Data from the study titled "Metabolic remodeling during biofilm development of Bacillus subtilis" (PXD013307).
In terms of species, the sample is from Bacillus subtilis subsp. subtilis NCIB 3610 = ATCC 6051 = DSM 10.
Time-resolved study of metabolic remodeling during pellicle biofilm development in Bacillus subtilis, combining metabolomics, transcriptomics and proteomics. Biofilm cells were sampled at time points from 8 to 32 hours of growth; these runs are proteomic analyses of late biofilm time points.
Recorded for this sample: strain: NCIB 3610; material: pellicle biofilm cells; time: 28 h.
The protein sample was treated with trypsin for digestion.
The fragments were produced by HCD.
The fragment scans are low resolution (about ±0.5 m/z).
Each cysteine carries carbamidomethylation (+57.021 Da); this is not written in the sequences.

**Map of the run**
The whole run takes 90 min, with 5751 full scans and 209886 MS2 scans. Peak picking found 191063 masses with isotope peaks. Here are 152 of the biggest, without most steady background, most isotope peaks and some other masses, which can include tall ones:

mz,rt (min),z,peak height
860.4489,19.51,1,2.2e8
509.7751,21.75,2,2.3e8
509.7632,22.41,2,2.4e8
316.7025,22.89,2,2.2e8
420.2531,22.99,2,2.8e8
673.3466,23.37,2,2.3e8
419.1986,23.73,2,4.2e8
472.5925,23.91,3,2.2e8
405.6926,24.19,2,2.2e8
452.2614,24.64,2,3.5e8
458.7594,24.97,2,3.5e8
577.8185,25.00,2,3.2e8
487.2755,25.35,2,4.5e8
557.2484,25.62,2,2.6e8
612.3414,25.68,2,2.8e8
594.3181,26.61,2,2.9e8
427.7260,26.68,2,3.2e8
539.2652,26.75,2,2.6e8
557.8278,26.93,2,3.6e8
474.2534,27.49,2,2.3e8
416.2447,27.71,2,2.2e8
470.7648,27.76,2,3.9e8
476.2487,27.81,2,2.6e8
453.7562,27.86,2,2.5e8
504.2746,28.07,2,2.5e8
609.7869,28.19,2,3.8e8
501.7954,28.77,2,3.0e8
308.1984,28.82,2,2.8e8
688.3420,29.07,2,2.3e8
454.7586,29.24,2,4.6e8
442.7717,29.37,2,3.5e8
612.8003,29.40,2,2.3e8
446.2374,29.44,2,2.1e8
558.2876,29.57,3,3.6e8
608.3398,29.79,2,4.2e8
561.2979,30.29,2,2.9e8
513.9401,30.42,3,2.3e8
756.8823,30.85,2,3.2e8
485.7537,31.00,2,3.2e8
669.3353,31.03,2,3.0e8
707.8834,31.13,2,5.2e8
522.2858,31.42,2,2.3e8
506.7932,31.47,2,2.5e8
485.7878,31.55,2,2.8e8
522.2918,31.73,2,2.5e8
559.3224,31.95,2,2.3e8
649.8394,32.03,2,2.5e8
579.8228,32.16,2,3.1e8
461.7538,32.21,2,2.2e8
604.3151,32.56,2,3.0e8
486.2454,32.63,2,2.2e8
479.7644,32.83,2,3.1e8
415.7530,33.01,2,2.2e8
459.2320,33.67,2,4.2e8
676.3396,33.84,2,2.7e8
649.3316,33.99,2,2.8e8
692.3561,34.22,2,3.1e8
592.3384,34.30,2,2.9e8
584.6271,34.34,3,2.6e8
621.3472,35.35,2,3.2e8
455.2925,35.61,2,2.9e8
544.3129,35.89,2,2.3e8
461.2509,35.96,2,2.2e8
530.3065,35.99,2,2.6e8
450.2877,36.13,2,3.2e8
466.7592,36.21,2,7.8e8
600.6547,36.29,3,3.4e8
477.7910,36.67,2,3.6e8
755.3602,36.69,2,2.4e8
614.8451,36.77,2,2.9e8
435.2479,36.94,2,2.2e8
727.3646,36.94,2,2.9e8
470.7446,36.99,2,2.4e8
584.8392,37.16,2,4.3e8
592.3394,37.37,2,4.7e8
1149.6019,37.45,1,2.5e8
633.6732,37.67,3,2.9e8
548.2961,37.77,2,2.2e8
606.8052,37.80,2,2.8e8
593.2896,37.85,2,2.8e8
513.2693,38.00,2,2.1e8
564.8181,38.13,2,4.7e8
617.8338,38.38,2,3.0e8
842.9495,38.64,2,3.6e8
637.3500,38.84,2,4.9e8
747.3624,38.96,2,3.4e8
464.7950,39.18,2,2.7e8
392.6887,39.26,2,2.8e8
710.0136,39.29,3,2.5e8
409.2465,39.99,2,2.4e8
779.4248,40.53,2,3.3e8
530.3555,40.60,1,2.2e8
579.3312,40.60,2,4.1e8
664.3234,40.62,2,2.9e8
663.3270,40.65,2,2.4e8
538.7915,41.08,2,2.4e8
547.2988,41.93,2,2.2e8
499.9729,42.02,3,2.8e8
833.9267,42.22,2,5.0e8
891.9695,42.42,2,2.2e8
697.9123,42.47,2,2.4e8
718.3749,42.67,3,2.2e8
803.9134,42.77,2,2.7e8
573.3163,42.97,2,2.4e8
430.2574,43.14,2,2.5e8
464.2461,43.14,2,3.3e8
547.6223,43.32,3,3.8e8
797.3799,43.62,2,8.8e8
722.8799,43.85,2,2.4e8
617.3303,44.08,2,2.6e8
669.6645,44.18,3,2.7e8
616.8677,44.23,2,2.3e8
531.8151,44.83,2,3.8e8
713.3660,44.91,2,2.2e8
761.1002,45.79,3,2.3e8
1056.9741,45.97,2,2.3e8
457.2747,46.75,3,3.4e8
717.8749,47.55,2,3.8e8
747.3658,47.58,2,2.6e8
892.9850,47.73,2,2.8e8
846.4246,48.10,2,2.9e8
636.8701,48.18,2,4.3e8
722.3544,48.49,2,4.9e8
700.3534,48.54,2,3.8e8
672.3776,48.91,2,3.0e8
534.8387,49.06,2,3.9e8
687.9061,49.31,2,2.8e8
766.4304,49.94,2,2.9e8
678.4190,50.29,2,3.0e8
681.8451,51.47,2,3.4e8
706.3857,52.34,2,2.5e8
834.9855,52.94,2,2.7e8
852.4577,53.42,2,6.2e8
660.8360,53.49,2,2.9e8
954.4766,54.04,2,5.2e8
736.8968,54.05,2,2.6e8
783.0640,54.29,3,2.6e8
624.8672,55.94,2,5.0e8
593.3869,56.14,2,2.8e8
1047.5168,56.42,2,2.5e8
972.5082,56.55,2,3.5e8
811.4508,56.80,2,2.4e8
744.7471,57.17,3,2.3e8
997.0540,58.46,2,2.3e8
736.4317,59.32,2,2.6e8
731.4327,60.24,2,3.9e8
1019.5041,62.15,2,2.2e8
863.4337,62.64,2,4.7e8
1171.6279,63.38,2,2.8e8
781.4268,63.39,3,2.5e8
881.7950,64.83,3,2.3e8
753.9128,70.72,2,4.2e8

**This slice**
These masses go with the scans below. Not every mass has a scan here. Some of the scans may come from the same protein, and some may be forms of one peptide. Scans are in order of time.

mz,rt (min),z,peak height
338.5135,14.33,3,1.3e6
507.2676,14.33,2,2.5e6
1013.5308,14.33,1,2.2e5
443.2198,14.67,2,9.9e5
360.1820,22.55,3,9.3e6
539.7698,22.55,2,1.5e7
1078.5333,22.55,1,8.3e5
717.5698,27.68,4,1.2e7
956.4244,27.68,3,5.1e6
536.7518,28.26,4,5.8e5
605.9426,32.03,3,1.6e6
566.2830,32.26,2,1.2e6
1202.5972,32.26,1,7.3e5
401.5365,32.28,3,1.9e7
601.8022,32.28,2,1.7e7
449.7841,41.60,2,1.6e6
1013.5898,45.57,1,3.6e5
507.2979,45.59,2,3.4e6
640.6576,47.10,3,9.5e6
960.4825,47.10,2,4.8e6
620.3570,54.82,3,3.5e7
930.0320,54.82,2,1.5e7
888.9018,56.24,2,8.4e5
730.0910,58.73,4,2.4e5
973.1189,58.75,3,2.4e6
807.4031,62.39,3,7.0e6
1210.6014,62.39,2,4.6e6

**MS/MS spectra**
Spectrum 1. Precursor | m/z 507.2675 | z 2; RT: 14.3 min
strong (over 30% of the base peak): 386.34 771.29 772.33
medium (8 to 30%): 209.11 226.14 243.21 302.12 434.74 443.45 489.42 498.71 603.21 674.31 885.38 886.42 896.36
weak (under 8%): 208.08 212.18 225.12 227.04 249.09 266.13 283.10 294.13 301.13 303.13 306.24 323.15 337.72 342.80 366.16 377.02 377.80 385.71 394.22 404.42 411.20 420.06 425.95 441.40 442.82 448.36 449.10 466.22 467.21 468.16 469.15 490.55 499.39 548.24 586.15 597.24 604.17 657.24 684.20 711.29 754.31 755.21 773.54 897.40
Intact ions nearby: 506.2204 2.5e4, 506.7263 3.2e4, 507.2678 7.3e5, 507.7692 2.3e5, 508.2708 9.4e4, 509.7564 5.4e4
ID: KNPAHYQR - 0.99
Identified fragments:
303.13  y2
466.22  y3
603.21  y4
302.12  y4 2+
674.31  y5
337.72  y5 2+
771.29  y6
386.34  y6 2+
885.38  y7
443.45  y7 2+
243.21  b2
711.29  b6
754.31  y6-NH3
225.12  b2-H2O
226.14  b2-NH3
467.21  y3 M+1
604.17  y4 M+1
755.21  y6-NH3 M+1
772.33  y6 M+1
886.42  y7 M+1

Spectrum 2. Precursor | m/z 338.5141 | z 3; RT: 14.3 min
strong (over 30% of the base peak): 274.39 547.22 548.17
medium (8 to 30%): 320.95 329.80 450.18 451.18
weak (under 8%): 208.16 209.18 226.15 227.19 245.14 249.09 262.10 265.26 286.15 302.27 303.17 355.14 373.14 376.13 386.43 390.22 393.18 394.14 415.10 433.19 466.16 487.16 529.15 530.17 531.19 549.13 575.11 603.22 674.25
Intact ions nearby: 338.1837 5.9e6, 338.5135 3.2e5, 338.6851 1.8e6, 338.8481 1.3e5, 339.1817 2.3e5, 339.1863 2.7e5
Same neutral mass as scan 1, in a different charge state and at about the same time. Shared peaks include that scan's y3, y4, y4 2+ and y6 2+.
ID: KNPAHYQR - 0.99
Identified fragments:
466.16  y3
603.22  y4
302.27  y4 2+
386.43  y6 2+
274.39  b5 2+
286.15  y2-NH3
226.15  b2-NH3
393.18  b4-H2O
530.17  b5-H2O

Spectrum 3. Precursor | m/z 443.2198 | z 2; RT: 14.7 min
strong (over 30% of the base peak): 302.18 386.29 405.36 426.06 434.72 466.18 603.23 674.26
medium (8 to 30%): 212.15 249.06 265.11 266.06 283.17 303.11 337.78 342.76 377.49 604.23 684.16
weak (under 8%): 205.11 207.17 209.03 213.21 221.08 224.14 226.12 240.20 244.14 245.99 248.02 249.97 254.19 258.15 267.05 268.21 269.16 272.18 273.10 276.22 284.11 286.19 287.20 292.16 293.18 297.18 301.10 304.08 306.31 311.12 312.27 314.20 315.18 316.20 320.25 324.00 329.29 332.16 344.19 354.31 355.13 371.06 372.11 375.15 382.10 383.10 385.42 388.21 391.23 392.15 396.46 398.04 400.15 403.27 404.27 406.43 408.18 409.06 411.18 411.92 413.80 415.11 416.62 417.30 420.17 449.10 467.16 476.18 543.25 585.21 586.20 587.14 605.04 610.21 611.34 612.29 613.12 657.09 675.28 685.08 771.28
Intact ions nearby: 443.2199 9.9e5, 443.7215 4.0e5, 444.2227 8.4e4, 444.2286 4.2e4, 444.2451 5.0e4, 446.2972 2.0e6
Against scan 1, this peptide measures about 128.10 Da lighter. The peaks in common include scan 1's y2, y3, y4, y4 2+, y5, y5 2+, y6 and y6 2+.
ID: NPAHYQR - 0.99
Identified fragments:
303.11  y2
466.18  y3
603.23  y4
302.18  y4 2+
674.26  y5
337.78  y5 2+
771.28  y6
386.29  y6 2+
212.15  b2
283.17  b3
420.17  b4
586.20  y4-NH3
265.11  b3-H2O
266.06  b3-NH3
392.15  a4
467.16  y3 M+1
587.14  y4-NH3 M+1
604.23  y4 M+1
675.28  y5 M+1

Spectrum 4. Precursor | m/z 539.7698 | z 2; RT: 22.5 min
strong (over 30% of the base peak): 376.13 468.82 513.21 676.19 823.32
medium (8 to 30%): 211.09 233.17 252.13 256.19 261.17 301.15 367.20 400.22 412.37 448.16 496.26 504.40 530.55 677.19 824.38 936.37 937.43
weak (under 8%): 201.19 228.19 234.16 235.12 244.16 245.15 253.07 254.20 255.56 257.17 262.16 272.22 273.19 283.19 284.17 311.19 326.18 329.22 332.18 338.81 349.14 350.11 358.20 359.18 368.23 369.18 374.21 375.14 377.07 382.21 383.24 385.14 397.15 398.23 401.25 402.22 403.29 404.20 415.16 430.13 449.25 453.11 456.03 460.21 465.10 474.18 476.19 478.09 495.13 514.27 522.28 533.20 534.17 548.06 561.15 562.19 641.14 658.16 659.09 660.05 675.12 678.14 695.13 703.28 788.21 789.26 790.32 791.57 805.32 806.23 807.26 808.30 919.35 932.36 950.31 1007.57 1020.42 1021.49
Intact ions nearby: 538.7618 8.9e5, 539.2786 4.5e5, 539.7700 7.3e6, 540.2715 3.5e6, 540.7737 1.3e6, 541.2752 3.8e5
ID: AAIFYHNDK - 0.99
Identified fragments:
376.13  y3
513.21  y4
676.19  y5
823.32  y6
412.37  y6 2+
936.37  y7
468.82  y7 2+
504.40  y8 2+
256.19  b3
403.29  b4
703.28  b6
932.36  b8
358.20  y3-H2O
359.18  y3-NH3
496.26  y4-NH3
658.16  y5-H2O
805.32  y6-H2O
919.35  y7-NH3
385.14  b4-H2O
530.55  precursor-H2O 2+
377.07  y3 M+1
404.20  b4 M+1
514.27  y4 M+1
677.19  y5 M+1
824.38  y6 M+1
937.43  y7 M+1

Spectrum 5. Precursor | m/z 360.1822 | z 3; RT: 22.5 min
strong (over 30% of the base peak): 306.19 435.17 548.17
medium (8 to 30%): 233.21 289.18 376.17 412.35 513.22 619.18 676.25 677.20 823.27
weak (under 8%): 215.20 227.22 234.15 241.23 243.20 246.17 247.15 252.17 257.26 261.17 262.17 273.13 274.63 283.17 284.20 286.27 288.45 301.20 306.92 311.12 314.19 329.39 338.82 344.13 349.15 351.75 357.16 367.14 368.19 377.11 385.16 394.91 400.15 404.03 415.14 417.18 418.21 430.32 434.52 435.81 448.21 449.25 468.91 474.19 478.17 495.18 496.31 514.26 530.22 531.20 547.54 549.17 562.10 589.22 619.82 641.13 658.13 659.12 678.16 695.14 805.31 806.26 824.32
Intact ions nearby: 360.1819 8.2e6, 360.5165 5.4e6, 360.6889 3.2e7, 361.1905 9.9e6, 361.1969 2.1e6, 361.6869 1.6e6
Same neutral mass as scan 4, at another charge and at about the same time. Recurring here: scan 4's y3, y4, y5, y6, y6 2+ and y7 2+.
ID: AAIFYHNDK - 0.99
Identified fragments:
376.17  y3
513.22  y4
257.26  y4 2+
676.25  y5
338.82  y5 2+
823.27  y6
412.35  y6 2+
468.91  y7 2+
548.17  b5-H2O
377.11  y3 M+1
514.26  y4 M+1
549.17  b5-H2O M+1
677.20  y5 M+1
824.32  y6 M+1

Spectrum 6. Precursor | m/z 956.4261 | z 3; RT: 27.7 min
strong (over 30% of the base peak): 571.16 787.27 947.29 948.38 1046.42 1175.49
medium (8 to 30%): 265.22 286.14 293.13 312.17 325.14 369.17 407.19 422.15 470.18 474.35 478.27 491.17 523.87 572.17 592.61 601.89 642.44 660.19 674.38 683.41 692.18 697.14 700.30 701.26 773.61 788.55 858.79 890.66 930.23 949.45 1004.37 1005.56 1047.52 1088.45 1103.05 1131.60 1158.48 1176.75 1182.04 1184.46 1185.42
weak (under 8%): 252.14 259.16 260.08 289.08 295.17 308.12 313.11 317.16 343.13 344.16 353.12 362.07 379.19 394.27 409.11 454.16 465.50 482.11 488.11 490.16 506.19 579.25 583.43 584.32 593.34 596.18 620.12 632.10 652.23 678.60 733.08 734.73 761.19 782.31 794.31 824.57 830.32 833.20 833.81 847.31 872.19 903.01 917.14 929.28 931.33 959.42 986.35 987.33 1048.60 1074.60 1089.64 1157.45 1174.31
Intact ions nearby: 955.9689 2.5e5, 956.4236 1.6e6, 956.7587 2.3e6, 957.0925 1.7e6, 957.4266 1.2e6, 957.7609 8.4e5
ID: VVSGYTGGHTENPTYEEVCSETTGHR - 0.99
Identified fragments:
312.17  y2
369.17  y3
470.18  y4
571.16  y5
700.30  y6
787.27  y7
947.29  y8
474.35  y8 2+
1046.42  y9
1175.49  y10
286.14  b3
343.13  b4
506.19  b5
959.42  b10
1088.45  b11
601.89  b12 2+
1157.45  y10-H2O
1158.48  y10-NH3
325.14  b4-H2O
1184.46  b12-H2O
478.27  a5
523.87  y9 2+ or y13 3+
890.66  y15 2+ or y24 3+
572.17  y5 M+1
701.26  y6 M+1
948.38  y8 M+1
1047.52  y9 M+1
1089.64  b11 M+1
1185.42  b12-H2O M+1

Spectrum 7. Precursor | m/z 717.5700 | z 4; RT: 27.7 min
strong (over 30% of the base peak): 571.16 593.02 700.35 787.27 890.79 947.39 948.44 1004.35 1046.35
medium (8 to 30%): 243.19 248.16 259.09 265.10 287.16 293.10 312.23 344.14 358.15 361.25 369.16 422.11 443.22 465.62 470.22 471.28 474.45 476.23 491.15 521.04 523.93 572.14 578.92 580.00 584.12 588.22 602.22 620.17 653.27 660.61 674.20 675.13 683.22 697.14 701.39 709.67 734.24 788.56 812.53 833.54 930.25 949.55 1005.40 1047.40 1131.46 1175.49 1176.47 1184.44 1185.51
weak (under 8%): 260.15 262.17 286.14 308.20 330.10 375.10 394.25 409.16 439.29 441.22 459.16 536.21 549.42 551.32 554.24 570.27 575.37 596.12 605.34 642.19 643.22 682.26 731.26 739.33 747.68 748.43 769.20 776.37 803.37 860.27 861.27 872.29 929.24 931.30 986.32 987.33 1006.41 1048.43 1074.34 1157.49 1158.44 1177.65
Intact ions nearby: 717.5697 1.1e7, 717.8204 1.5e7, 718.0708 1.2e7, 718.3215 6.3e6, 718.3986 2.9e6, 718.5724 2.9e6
The same neutral mass as scan 6, in a different charge state and at about the same time. Shared peaks include scan 6's y3, y4, y5, y6, y7, y8, y9 and y10.
ID: VVSGYTGGHTENPTYEEVCSETTGHR - 0.99
Identified fragments:
312.23  y2
369.16  y3
470.22  y4
571.16  y5
700.35  y6
787.27  y7
394.25  y7 2+
947.39  y8
1046.35  y9
1175.49  y10
734.24  y12 2+
833.54  y14 2+
1131.46  y20 2+
286.14  b3
554.24  y5-NH3
682.26  y6-H2O
1157.49  y10-H2O
1185.51  b12-NH3
523.93  y9 2+ or y13 3+
890.79  y15 2+ or y24 3+
701.39  y6 M+1
948.44  y8 M+1
1047.40  y9 M+1
1176.47  y10 M+1

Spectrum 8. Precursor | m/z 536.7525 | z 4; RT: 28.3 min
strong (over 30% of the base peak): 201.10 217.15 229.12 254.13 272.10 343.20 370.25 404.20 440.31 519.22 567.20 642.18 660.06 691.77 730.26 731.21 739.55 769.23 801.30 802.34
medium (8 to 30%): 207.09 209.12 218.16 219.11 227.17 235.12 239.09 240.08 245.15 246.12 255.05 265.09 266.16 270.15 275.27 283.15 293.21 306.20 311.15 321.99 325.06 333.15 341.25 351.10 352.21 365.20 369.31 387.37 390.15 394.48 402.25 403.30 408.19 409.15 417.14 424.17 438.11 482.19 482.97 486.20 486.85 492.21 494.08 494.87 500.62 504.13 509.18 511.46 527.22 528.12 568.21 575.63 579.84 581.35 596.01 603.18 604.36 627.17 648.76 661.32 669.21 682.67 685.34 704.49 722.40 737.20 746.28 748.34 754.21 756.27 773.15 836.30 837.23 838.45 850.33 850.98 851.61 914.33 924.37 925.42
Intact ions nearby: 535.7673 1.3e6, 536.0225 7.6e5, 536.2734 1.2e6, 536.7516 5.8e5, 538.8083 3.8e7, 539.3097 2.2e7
ID: AEPFYEAEGYHQHFYKK - 0.99
Identified fragments:
275.27  y2
722.40  y5
604.36  y9 2+
769.23  y12 2+
691.77  y16 3+
201.10  b2
737.20  b6
270.15  a3
850.33  y6 or y13 2+

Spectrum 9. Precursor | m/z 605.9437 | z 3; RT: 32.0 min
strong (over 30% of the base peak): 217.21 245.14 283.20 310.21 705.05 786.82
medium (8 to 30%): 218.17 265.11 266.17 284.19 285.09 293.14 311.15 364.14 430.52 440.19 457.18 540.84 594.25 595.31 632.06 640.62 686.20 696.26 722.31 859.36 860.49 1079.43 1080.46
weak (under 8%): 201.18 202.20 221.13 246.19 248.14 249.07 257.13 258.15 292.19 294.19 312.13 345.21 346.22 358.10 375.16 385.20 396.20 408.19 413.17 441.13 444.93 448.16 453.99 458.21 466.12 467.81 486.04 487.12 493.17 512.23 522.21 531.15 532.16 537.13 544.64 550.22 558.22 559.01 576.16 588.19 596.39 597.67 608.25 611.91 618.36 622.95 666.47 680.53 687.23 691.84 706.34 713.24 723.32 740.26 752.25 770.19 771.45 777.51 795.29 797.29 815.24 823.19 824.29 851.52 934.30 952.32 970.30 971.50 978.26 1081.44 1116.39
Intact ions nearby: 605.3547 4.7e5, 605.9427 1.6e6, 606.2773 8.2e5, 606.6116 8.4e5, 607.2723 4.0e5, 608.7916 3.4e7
ID: PFYEAEGYHQHFYK - 0.99
Identified fragments:
310.21  y2
457.18  y3
594.25  y4
722.31  y5
859.36  y6
430.52  y6 2+
1079.43  y8
640.62  y10 2+
705.05  y11 2+
786.82  y12 2+
245.14  b2
408.19  b3
537.13  b4
608.25  b5
293.14  y2-NH3
440.19  y3-NH3
217.21  a2
696.26  y11-NH3 2+ or y11-H2O 2+
458.21  y3 M+1
723.32  y5 M+1

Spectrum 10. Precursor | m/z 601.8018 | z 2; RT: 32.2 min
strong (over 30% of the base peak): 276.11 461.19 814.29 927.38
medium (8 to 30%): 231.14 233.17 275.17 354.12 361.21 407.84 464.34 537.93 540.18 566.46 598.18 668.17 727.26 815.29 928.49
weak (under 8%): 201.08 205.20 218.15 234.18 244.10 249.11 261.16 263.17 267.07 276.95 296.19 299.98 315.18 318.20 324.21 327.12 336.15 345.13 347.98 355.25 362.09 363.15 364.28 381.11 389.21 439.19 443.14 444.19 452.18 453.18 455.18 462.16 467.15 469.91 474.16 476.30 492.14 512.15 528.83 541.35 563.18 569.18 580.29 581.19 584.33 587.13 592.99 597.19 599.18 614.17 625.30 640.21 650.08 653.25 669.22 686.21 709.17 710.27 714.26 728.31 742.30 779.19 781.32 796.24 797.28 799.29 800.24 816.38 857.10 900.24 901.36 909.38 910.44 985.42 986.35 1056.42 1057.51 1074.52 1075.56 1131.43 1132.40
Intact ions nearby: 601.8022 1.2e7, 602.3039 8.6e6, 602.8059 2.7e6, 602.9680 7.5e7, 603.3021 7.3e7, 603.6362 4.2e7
ID: AGFISEHWGAK - 0.99
Identified fragments:
218.15  y2
275.17  y3
461.19  y4
598.18  y5
727.26  y6
814.29  y7
407.84  y7 2+
927.38  y8
464.34  y8 2+
1074.52  y9
537.93  y9 2+
1131.43  y10
566.46  y10 2+
276.11  b3
389.21  b4
742.30  b7
985.42  b9
201.08  y2-NH3
710.27  y6-NH3
796.24  y7-H2O
909.38  y8-H2O
361.21  a4
714.26  a7
462.16  y4 M+1
599.18  y5 M+1
728.31  y6 M+1
815.29  y7 M+1
928.49  y8 M+1
986.35  b9 M+1
1075.56  y9 M+1
1132.40  y10 M+1

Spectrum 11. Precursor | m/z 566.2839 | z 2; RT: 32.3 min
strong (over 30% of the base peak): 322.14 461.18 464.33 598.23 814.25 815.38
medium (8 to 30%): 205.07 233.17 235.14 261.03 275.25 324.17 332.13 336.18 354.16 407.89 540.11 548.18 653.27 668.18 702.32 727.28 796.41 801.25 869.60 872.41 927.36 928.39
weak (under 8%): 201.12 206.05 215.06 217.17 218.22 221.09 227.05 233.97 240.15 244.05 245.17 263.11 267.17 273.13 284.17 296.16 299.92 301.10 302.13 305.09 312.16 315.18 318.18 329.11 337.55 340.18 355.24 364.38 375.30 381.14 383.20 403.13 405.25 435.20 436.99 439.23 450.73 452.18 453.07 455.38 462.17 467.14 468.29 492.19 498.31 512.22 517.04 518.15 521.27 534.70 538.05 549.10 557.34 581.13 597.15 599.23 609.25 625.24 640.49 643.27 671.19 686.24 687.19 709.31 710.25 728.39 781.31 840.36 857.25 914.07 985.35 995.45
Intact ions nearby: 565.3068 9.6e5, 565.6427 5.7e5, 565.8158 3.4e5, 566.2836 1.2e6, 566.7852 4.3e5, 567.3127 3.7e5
Relative to scan 10, the neutral mass is about 71.04 Da lighter. The two peak together, so the shorter may have broken off the longer in the ion source. The peaks in common include scan 10's y3, y4, y5, y6, y7, y7 2+, y8 and y8 2+. Shifted by that mass: scan 10's b3 to 205.07 (b2 here), b4 to 318.18 (b3 here), b7 to 671.19 (b6 here).
ID: GFISEHWGAK - 0.99
Identified fragments:
218.22  y2
275.25  y3
461.18  y4
598.23  y5
727.28  y6
814.25  y7
407.89  y7 2+
927.36  y8
464.33  y8 2+
205.07  b2
318.18  b3
671.19  b6
336.18  b6 2+
857.25  b7
985.35  b9
709.31  y6-H2O
710.25  y6-NH3
653.27  b6-H2O
462.17  y4 M+1
599.23  y5 M+1
728.39  y6 M+1
815.38  y7 M+1
928.39  y8 M+1

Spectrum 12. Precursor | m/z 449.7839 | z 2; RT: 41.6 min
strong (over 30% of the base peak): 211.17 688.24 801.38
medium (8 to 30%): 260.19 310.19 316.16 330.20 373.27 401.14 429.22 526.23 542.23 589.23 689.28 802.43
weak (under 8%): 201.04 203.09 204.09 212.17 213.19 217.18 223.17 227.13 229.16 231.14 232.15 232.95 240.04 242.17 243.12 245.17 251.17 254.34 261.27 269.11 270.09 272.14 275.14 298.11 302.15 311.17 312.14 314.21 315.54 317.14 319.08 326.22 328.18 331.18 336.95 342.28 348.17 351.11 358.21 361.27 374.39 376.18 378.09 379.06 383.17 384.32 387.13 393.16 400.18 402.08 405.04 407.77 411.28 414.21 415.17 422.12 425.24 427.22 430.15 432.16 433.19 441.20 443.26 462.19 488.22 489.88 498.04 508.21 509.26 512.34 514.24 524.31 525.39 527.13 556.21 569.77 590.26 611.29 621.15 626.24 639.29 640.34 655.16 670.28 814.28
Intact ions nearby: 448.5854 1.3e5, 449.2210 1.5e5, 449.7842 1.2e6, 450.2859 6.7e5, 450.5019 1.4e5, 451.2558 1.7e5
ID: PIVTDILK - 0.99
Identified fragments:
260.19  y2
373.27  y3
488.22  y4
589.23  y5
688.24  y6
801.38  y7
401.14  y7 2+
211.17  b2
310.19  b3
411.28  b4
526.23  b5
639.29  b6
242.17  y2-H2O
670.28  y6-H2O
508.21  b5-H2O
374.39  y3 M+1
509.26  b5-H2O M+1
527.13  b5 M+1
590.26  y5 M+1
640.34  b6 M+1
689.28  y6 M+1
802.43  y7 M+1

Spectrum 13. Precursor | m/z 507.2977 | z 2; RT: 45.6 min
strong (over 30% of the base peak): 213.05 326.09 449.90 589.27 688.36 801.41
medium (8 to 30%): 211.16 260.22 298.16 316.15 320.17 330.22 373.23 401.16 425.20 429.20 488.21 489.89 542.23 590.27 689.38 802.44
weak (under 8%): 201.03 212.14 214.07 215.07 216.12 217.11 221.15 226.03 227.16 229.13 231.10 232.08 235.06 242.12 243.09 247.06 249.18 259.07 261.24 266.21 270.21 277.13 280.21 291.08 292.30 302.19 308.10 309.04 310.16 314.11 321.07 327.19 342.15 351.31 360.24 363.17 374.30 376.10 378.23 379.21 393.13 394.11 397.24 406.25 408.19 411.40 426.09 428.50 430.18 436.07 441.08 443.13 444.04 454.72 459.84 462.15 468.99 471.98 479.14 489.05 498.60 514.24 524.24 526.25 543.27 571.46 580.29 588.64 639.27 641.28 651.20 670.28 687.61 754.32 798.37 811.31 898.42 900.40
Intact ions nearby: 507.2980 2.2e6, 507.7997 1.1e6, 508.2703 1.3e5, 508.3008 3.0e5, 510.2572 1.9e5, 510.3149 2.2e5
Relative to scan 12, this peptide measures about 115.03 Da heavier. Shared peaks include scan 12's y2, y3, y4, y5, y6, y7 and y7 2+. Moved by the same mass: scan 12's b2 to 326.09 (b3 here), b3 to 425.20 (b4 here), b4 to 526.25 (b5 here), b5 to 641.28 (b6 here), b6 to 754.32 (b7 here).
ID: DPIVTDILK - 0.99
Identified fragments:
260.22  y2
373.23  y3
488.21  y4
589.27  y5
688.36  y6
801.41  y7
401.16  y7 2+
898.42  y8
449.90  y8 2+
213.05  b2
326.09  b3
425.20  b4
526.25  b5
641.28  b6
754.32  b7
242.12  y2-H2O
308.10  b3-H2O
298.16  a3
374.30  y3 M+1
426.09  b4 M+1
590.27  y5 M+1
689.38  y6 M+1
802.44  y7 M+1

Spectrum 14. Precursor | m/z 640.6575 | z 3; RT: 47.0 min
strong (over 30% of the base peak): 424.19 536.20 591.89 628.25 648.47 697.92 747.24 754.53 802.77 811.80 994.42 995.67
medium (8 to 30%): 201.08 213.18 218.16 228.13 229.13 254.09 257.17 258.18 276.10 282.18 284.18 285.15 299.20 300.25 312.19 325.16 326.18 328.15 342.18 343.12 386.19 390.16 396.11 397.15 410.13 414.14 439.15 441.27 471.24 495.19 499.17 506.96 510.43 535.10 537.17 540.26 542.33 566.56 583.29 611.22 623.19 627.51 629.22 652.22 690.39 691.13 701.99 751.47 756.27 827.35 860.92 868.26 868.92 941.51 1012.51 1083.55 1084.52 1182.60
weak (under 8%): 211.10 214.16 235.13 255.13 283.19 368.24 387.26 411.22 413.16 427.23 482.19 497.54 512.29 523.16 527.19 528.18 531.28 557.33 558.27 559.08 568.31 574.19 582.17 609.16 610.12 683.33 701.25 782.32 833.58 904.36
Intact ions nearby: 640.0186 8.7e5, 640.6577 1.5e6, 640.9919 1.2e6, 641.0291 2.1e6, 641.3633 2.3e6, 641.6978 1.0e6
ID: EAVQITFHPDVFPYEK - 0.99
Identified fragments:
276.10  y2
439.15  y3
536.20  y4
683.33  y5
782.32  y6
994.42  y8
566.56  y9 2+
690.39  y11 2+
747.24  y12 2+
201.08  b2
512.29  b9 2+
557.33  y9-H2O 2+
282.18  b3-H2O
410.13  b4-H2O
523.16  b5-H2O
537.17  y4 M+1

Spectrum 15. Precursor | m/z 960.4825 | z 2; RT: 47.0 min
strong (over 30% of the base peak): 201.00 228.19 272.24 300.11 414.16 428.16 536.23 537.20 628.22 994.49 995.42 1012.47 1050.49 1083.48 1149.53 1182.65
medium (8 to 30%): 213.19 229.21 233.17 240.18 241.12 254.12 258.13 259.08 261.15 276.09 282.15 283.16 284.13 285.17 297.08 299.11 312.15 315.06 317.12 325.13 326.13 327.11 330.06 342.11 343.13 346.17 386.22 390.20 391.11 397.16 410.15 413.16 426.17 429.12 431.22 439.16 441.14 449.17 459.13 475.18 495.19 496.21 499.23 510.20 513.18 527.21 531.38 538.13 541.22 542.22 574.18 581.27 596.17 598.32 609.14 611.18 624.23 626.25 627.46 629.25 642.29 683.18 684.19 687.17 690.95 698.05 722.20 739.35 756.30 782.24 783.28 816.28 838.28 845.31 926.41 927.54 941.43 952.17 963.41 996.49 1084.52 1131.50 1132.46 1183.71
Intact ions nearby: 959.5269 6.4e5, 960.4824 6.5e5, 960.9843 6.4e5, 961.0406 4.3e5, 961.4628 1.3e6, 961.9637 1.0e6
Same neutral mass as scan 14, at another charge and at about the same time. The peaks in common include scan 14's b2, y2, y3, y4, y5, y6 and y8.
ID: EAVQITFHPDVFPYEK - 0.99
Identified fragments:
276.09  y2
439.16  y3
536.23  y4
683.18  y5
782.24  y6
994.49  y8
1131.50  y9
201.00  b2
300.11  b3
428.16  b4
541.22  b5
642.29  b6
926.41  b8
258.13  y2-H2O
282.15  b3-H2O
410.15  b4-H2O
624.23  b6-H2O
272.24  a3
429.12  b4 M+1

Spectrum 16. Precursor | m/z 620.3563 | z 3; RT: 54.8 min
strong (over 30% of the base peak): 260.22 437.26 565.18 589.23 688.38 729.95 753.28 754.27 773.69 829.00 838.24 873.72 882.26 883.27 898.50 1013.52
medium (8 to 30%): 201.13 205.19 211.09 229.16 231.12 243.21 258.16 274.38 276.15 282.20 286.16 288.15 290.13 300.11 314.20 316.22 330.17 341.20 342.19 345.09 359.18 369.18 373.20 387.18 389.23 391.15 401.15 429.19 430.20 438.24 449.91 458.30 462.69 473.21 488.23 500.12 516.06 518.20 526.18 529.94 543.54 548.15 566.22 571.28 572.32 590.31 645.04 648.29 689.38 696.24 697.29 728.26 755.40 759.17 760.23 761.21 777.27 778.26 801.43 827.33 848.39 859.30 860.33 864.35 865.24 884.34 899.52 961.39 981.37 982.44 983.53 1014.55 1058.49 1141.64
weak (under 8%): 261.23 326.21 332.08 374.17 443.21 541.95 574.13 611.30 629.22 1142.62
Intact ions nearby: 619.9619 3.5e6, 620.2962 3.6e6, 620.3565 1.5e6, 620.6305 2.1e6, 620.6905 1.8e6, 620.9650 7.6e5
Compared with scan 13, the neutral mass is about 845.47 Da heavier. Recurring here: that scan's y2, y3, y4, y5, y6, y7, y8 and y8 2+. Moved by the same mass: scan 13's b2 to 1058.49 (b10 here).
ID: LAESGIFKDPIVTDILK - 0.99
Identified fragments:
260.22  y2
373.20  y3
488.23  y4
589.23  y5
688.38  y6
801.43  y7
898.50  y8
449.91  y8 2+
1013.52  y9
1141.64  y10
645.04  y11 2+
729.95  y13 2+
773.69  y14 2+
838.24  y15 2+
873.72  y16 2+
314.20  b3
401.15  b4
961.39  b9
1058.49  b10
529.94  b10 2+
572.32  y5-NH3
571.28  b6 or y10 2+
374.17  y3 M+1
590.31  y5 M+1
689.38  y6 M+1
899.52  y8 M+1
1014.55  y9 M+1
1142.62  y10 M+1

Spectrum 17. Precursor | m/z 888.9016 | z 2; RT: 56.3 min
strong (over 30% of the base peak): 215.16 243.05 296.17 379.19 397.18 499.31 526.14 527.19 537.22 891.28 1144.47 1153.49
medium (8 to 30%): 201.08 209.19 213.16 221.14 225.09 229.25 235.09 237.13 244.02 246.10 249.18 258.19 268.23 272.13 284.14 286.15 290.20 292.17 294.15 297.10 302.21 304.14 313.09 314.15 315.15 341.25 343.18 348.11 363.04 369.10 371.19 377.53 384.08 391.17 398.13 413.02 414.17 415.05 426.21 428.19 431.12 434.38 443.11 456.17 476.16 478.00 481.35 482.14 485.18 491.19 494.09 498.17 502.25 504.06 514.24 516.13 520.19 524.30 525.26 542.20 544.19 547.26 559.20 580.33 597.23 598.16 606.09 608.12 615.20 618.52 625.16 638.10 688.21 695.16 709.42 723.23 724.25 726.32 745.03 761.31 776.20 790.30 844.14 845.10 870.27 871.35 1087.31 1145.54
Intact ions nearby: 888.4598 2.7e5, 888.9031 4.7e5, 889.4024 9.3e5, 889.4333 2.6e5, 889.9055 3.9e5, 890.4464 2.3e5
ID: EIATFAGGCFWCMVK - 0.99
Identified fragments:
246.10  y2
537.22  y4
723.23  y5
870.27  y6
1087.31  y8
1144.47  y9
243.05  b2
314.15  b3
225.09  b2-H2O
296.17  b3-H2O
397.18  b4-H2O
615.20  b6-H2O
215.16  a2
286.15  a3
544.19  b5-H2O or y8 2+
398.13  b4-H2O M+1
724.25  y5 M+1
1145.54  y9 M+1

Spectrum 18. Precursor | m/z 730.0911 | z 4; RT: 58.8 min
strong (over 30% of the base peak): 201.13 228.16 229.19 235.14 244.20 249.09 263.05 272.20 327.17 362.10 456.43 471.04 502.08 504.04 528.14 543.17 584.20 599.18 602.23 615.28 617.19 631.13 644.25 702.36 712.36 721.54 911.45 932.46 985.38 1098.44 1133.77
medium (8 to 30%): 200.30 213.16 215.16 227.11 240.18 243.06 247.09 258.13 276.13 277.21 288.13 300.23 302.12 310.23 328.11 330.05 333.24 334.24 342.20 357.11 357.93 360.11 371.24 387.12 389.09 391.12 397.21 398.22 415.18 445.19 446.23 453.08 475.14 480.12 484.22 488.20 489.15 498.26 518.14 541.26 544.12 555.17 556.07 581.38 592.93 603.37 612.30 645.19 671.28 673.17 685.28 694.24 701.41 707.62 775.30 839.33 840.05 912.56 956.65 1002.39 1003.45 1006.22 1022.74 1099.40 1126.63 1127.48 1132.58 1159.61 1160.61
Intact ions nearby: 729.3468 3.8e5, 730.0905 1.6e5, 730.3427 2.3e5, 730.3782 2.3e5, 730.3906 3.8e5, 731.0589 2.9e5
ID: EIATFAGGCFWCMVKPFDEQPGIEK - 0.99
Identified fragments:
276.13  y2
389.09  y3
543.17  y5
272.20  y5 2+
671.28  y6
1159.61  y10
839.33  y14 2+
932.46  y15 2+
1006.22  y16 2+
243.06  b2
415.18  b4
258.13  y2-H2O
371.24  y3-H2O
397.21  b4-H2O
215.16  a2
1160.61  y10 M+1

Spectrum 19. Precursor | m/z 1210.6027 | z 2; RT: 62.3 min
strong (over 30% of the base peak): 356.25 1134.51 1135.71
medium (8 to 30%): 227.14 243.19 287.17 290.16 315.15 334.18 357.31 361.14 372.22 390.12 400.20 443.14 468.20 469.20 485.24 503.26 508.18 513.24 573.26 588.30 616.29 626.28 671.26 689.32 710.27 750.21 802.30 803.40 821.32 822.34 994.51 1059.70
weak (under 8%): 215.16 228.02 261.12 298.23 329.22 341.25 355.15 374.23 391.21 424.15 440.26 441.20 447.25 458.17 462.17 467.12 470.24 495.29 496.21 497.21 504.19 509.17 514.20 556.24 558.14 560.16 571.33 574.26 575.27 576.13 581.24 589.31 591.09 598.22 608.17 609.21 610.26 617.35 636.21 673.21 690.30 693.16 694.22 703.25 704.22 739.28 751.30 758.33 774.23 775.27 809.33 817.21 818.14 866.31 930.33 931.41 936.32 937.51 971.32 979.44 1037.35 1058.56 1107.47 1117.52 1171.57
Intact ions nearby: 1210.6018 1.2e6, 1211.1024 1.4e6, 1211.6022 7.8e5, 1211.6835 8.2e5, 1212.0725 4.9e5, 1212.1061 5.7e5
ID: LLELFWQQIDPTDAGGQFADR - 0.99
Identified fragments:
290.16  y2
361.14  y3
508.18  y4
636.21  y5
750.21  y7
821.32  y8
936.32  y9
1037.35  y10
1134.51  y11
227.14  b2
356.25  b3
469.20  b4
616.29  b5
802.30  b6
1058.56  b8
1171.57  b9
1117.52  y11-NH3
598.22  b5-H2O
441.20  a4
588.30  a5
357.31  b3 M+1
470.24  b4 M+1
509.17  y4 M+1
617.35  b5 M+1
751.30  y7 M+1
822.34  y8 M+1

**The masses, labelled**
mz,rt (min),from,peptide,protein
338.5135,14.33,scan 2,KNPAHYQR,msrA
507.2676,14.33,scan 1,KNPAHYQR,msrA
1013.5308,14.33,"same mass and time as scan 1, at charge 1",KNPAHYQR,msrA
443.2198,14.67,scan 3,NPAHYQR,msrA
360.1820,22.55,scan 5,AAIFYHNDK,msrA
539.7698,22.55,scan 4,AAIFYHNDK,msrA
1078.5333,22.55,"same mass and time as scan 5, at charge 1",AAIFYHNDK,msrA
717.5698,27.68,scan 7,VVSGYTGGHTENPTYEEVCSETTGHR,msrA
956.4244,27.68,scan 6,VVSGYTGGHTENPTYEEVCSETTGHR,msrA
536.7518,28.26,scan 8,AEPFYEAEGYHQHFYKK,msrA
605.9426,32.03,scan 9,PFYEAEGYHQHFYK,msrA
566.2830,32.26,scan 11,GFISEHWGAK,msrA
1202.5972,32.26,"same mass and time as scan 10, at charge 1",AGFISEHWGAK,msrA
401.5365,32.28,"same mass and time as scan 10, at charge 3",AGFISEHWGAK,msrA
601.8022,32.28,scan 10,AGFISEHWGAK,msrA
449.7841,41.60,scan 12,PIVTDILK,msrA
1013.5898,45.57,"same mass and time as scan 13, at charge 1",DPIVTDILK,msrA
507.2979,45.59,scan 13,DPIVTDILK,msrA
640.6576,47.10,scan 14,EAVQITFHPDVFPYEK,msrA
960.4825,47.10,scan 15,EAVQITFHPDVFPYEK,msrA
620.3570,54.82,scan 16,LAESGIFKDPIVTDILK,msrA
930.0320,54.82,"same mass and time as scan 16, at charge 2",LAESGIFKDPIVTDILK,msrA
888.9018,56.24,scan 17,EIATFAGGCFWCMVK,msrA
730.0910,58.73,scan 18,EIATFAGGCFWCMVKPFDEQPGIEK,msrA
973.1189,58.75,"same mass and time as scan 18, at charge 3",EIATFAGGCFWCMVKPFDEQPGIEK,msrA
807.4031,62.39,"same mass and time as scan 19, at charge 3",LLELFWQQIDPTDAGGQFADR,msrA
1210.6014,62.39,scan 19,LLELFWQQIDPTDAGGQFADR,msrA

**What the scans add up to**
- Scans 1, 2, 3, 4, 5, 6, 7, 8, 9, 10, 11, 12, 13, 14, 15, 16, 17, 18 and 19: 15 peptides of Peptide methionine sulfoxide reductase MsrA (msrA, P54154). These scans cover residues 6-93, 99-107, 119-159 and 167-177 of its 177 residues.